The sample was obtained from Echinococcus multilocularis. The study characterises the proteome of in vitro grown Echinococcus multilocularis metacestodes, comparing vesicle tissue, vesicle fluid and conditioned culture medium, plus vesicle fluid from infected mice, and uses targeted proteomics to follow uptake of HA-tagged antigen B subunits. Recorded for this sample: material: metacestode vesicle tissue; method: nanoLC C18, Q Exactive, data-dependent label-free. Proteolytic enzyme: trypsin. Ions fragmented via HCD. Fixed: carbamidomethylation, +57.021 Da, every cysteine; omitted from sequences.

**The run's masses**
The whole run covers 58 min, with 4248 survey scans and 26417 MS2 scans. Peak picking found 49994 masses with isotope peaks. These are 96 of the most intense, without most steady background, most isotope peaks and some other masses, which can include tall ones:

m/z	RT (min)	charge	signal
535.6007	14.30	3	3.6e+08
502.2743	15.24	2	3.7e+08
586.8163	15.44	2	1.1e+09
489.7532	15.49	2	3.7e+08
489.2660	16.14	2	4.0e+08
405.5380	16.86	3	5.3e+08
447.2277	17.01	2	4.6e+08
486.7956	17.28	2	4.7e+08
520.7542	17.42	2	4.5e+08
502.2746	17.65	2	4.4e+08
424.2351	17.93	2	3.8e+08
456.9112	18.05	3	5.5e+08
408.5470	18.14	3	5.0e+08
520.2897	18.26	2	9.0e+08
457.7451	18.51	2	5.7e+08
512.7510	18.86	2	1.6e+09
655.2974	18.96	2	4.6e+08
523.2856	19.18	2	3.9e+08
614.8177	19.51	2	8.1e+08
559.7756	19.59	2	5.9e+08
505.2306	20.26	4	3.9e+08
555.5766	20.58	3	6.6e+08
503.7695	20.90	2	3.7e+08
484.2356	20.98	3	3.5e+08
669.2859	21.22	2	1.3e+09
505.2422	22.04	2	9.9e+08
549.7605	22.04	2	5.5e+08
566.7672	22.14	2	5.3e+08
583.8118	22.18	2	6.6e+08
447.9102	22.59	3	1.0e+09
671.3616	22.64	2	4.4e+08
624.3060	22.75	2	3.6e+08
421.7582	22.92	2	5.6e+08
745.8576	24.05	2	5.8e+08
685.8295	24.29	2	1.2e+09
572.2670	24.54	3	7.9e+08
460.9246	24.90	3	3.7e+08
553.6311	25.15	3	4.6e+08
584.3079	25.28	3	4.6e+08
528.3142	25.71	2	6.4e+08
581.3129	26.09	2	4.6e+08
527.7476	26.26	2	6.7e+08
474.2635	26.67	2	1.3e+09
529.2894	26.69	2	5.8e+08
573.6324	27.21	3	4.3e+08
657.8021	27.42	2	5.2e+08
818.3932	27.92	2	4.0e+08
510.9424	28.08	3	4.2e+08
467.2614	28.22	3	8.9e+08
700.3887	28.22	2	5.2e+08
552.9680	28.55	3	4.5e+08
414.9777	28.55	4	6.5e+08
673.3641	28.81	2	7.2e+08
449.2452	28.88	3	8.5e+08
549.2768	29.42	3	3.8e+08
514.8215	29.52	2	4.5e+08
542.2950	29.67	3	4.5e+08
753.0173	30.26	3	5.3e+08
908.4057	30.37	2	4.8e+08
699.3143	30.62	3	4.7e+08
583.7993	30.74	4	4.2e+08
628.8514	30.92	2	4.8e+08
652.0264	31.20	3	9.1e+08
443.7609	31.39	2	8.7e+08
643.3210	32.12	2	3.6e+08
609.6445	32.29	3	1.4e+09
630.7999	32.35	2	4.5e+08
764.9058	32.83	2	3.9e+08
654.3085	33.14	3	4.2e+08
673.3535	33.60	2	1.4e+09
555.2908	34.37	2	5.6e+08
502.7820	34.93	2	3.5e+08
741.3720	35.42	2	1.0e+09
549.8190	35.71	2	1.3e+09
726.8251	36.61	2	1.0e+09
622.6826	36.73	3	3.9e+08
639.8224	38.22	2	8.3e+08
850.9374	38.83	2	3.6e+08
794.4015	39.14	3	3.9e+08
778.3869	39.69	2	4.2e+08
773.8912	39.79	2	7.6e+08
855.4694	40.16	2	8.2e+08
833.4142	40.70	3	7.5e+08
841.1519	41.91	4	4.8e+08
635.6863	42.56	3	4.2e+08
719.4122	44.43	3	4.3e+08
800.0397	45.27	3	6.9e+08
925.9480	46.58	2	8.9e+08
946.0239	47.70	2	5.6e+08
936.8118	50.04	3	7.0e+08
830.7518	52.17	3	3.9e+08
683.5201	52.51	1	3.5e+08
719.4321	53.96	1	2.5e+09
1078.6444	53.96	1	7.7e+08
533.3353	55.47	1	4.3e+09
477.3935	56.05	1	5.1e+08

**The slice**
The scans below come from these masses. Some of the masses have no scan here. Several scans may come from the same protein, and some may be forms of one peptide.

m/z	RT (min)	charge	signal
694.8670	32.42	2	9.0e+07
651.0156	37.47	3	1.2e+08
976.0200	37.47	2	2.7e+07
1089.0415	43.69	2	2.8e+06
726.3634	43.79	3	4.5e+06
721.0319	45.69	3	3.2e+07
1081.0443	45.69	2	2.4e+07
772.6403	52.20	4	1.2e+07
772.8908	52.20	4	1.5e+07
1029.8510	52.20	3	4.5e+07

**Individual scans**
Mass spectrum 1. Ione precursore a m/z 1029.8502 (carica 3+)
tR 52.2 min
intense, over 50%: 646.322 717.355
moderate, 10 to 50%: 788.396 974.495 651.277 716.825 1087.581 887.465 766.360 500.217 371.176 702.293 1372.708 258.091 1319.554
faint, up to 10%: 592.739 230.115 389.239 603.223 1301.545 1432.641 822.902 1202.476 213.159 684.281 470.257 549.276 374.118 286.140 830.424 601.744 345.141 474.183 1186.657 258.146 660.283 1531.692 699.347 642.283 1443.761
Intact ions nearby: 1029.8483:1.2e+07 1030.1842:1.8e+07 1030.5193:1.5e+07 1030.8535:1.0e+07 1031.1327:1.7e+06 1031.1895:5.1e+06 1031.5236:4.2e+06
Leading candidate: TQDEEVGDGTTSVIVLAGEVLSVAAPCLEK, firm, 99%
Peak assignments: {"213.159": "int VI", "230.115": "b2", "258.091": "int PC", "258.146": "y2-H2O", "286.140": "int EVG", "345.141": "b3", "371.176": "int PCL", "374.118": "int DEE", "389.239": "y3", "474.183": "b4", "500.217": "int PCLE", "549.276": "y4", "603.223": "b5", "646.322": "y5", "684.281": "b6-H2O", "699.347": "y6-H2O", "702.293": "b6", "717.355": "y6", "788.396": "y7", "887.465": "y8", "974.495": "y9", "1087.581": "y10", "1186.657": "y11", "1202.476": "b12-H2O", "1301.545": "b13-H2O", "1319.554": "b13", "1372.708": "y13", "1432.641": "b14", "1443.761": "y14"}

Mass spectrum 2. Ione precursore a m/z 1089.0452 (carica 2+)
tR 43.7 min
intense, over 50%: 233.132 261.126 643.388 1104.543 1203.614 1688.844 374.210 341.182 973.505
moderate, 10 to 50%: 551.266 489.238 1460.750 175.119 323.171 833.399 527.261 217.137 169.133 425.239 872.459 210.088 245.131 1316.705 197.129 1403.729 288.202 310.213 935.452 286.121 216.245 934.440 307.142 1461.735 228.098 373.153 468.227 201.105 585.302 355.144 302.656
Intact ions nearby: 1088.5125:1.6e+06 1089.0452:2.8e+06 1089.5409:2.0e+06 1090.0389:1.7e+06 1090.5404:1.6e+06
Leading candidate: M(+15.99)LLDPMGSIVMTNDGNAILR, firm, 99%
Peak assignments: {"175.119": "y1", "197.129": "b2-CH4SO", "233.132": "a2", "261.126": "b2", "286.121": "int PMG", "288.202": "y2", "310.213": "b3-CH4SO", "373.153": "int PMGS", "374.210": "b3", "425.239": "b4-CH4SO", "489.238": "b4", "585.302": "int PMGSIV", "643.388": "y6", "872.459": "y8", "973.505": "y9", "1104.543": "y10", "1203.614": "y11", "1316.705": "y12", "1403.729": "y13", "1460.750": "y14", "1688.844": "y16"}

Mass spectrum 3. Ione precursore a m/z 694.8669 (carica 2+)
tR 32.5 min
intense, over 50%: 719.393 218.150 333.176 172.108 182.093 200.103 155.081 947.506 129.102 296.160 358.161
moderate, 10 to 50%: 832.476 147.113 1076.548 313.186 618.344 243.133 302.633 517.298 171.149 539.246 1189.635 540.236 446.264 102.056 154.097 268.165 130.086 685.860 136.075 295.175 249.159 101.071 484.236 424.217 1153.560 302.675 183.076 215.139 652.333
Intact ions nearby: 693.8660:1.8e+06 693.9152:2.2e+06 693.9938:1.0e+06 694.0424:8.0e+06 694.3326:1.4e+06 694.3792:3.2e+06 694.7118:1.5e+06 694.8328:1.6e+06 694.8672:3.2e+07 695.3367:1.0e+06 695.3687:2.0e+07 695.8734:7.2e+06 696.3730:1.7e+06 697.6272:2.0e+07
Leading candidate: QALEDITTAIDAK, firm, 99%
Peak assignments: {"101.071": "a1", "102.056": "immonium E", "129.102": "y1-H2O", "130.086": "y1-NH3", "147.113": "y1", "172.108": "a2", "182.093": "b2-H2O", "183.076": "b2-NH3", "200.103": "b2", "215.139": "int IT", "218.150": "y2", "243.133": "int LE", "295.175": "b3-H2O", "296.160": "b3-NH3", "313.186": "b3", "333.176": "y3", "358.161": "int LED", "424.217": "b4-H2O", "446.264": "y4", "517.298": "y5", "539.246": "b5-H2O", "540.236": "b5-NH3", "618.344": "y6", "652.333": "b6-H2O", "685.860": "precursor-H2O++", "719.393": "y7", "832.476": "y8", "947.506": "y9", "1076.548": "y10", "1153.560": "b11-H2O", "1189.635": "y11"}

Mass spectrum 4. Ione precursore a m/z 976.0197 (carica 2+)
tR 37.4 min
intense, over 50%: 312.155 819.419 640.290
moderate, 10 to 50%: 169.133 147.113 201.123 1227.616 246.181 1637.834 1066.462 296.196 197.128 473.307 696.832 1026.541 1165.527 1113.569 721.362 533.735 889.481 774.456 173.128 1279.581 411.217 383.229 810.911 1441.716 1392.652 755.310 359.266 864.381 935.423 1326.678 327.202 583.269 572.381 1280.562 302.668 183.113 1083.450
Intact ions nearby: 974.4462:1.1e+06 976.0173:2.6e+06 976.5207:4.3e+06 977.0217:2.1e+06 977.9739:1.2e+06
Leading candidate: LSIPVDVNSHDAMVNLVK, firm, 99%
Peak assignments: {"147.113": "y1", "169.133": "int PV-CO", "173.128": "a2", "183.113": "b2-H2O", "197.128": "int PV", "201.123": "b2", "246.181": "y2", "296.196": "b3-H2O", "312.155": "int PVD", "327.202": "int VNL", "359.266": "y3", "473.307": "y4", "572.381": "y5", "721.362": "y13++", "774.456": "y7", "810.911": "y15-NH3++", "819.419": "y15++", "889.481": "y8", "1026.541": "y9", "1113.569": "y10", "1227.616": "y11", "1326.678": "y12", "1441.716": "y13", "1637.834": "y15"}

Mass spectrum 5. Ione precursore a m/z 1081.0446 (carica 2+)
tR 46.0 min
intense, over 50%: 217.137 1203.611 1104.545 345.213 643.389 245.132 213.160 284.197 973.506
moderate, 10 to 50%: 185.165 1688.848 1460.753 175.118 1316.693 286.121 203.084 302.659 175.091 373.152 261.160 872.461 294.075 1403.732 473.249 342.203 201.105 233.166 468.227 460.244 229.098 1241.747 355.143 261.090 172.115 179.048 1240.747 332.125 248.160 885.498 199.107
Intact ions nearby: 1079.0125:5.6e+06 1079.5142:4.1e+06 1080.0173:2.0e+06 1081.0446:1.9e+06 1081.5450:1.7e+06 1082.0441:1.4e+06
Relative to scan 2, the neutral mass is about 16.00 Da lighter. Shared peaks include scan 2's y8, y9, y10, y11, y12, y13, y14 and y16. Shifted by that mass: that scan's b2 to 245.132.
Leading candidate: MLLDPMGSIVMTNDGNAILR, firm, 99%
Peak assignments: {"175.118": "y1", "185.165": "int IV-CO", "213.160": "int IV", "217.137": "a2", "245.132": "b2", "286.121": "int PMG", "342.203": "int LLD", "373.152": "int PMGS", "643.389": "y6", "872.461": "y8", "973.506": "y9", "1104.545": "y10", "1203.611": "y11", "1316.693": "y12", "1403.732": "y13", "1460.753": "y14", "1688.848": "y16"}

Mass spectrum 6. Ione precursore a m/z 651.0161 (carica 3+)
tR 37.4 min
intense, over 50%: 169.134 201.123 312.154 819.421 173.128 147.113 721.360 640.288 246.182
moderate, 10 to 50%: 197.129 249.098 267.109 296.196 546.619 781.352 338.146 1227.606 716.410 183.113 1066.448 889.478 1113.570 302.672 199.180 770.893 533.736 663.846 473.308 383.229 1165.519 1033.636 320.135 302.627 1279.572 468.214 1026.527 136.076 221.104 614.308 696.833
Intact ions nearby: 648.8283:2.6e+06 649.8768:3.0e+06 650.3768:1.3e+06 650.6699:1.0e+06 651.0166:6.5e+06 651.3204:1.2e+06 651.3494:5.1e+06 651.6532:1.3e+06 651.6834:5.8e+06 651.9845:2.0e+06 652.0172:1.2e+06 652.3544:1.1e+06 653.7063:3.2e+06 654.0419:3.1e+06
Same neutral mass as scan 4, in a different charge state and at about the same time. The peaks in common include scan 4's y1, y2, y4, y8, y10, y11, y13++ and y15++.
Leading candidate: LSIPVDVNSHDAMVNLVK, firm, 99%
Peak assignments: {"147.113": "y1", "169.134": "int PV-CO", "173.128": "a2", "183.113": "b2-H2O", "197.129": "int PV", "201.123": "b2", "246.182": "y2", "296.196": "b3-H2O", "312.154": "int PVD", "473.308": "y4", "546.619": "y15+++", "614.308": "y11++", "663.846": "y12++", "721.360": "y13++", "770.893": "y14++", "819.421": "y15++", "889.478": "y8", "1113.570": "y10", "1227.606": "y11"}

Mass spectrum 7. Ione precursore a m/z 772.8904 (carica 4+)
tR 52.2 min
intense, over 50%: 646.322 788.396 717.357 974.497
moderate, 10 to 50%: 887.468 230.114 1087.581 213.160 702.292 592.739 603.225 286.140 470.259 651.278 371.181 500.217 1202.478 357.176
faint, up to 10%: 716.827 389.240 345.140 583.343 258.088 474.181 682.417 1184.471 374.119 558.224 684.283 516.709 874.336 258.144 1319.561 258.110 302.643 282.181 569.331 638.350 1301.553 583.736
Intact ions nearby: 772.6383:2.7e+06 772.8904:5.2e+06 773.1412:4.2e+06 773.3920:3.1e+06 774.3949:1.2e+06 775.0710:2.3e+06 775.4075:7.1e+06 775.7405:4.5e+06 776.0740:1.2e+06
Leading candidate: TQDEEVGDGTTSVIVLAGEVLSVAAPCLEK picked at isotope +1, good, 90%
Peak assignments: {"213.160": "int VI", "230.114": "b2", "258.088": "int PC", "258.110": "int AGE", "258.144": "y2-H2O", "286.140": "int EVG", "345.140": "b3", "357.176": "int AGEV", "374.119": "int DEE", "389.240": "y3", "474.181": "b4", "500.217": "int PCLE", "603.225": "b5", "646.322": "y5", "684.283": "b6-H2O", "702.292": "b6", "717.357": "y6", "788.396": "y7", "874.336": "b8", "887.468": "y8", "974.497": "y9", "1087.581": "y10", "1202.478": "b12-H2O", "1301.553": "b13-H2O", "1319.561": "b13"}

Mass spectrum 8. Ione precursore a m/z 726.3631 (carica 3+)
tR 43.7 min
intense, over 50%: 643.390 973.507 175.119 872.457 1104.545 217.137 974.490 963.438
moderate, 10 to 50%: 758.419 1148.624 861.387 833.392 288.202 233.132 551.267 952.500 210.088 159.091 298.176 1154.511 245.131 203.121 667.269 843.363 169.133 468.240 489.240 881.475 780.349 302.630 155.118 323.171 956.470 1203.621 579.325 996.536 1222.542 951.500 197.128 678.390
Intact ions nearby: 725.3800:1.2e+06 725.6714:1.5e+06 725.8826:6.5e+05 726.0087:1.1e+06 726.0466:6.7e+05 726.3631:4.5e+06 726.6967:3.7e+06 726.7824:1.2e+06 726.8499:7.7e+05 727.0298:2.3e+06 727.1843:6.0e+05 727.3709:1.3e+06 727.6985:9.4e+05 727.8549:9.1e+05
The same neutral mass as scan 2, at another charge and at about the same time. The peaks in common include scan 2's b4, y1, y2, y6, y8, y9, y10 and y11.
Leading candidate: M(+15.99)LLDPMGSIVMTNDGNAILR, tentative, 60%; alternatively MLLDPM(+15.99)GSIVMTNDGNAILR, tentative, 40%
The site of the modification is ambiguous.
Peak assignments under the best match: {"175.119": "y1", "197.128": "b2-CH4SO", "233.132": "a2", "288.202": "y2", "489.240": "b4", "643.390": "y6", "758.419": "y7", "833.392": "a8", "843.363": "b8-H2O", "861.387": "b8", "872.457": "y8", "956.470": "b9-H2O", "973.507": "y9", "1104.545": "y10", "1203.621": "y11"}

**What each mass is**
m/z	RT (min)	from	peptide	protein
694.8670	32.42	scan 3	QALEDITTAIDAK	T-complex protein 1 subunit gamma (A0A068YCU0)
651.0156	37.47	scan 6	LSIPVDVNSHDAMVNLVK	T-complex protein 1 subunit gamma (A0A068YCU0)
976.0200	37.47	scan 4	LSIPVDVNSHDAMVNLVK	T-complex protein 1 subunit gamma (A0A068YCU0)
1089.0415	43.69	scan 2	M(+15.99)LLDPMGSIVMTNDGNAILR	T-complex protein 1 subunit gamma (A0A068YCU0)
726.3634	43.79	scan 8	M(+15.99)LLDPMGSIVMTNDGNAILR (site uncertain)	T-complex protein 1 subunit gamma (A0A068YCU0)
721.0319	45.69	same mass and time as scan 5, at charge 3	MLLDPMGSIVMTNDGNAILR	T-complex protein 1 subunit gamma (A0A068YCU0)
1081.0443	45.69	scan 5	MLLDPMGSIVMTNDGNAILR	T-complex protein 1 subunit gamma (A0A068YCU0)
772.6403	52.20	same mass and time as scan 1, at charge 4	TQDEEVGDGTTSVIVLAGEVLSVAAPCLEK	T-complex protein 1 subunit gamma (A0A068YCU0)
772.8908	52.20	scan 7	TQDEEVGDGTTSVIVLAGEVLSVAAPCLEK picked at isotope +1	T-complex protein 1 subunit gamma (A0A068YCU0)
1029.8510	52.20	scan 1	TQDEEVGDGTTSVIVLAGEVLSVAAPCLEK	T-complex protein 1 subunit gamma (A0A068YCU0)

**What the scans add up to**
- Scans 1, 2, 3, 4, 5, 6, 7 and 8: 4 peptides of T-complex protein 1 subunit gamma (EmuJ_000872100, A0A068YCU0). These scans cover residues 48-67, 85-114 and 127-157 of its 539 residues.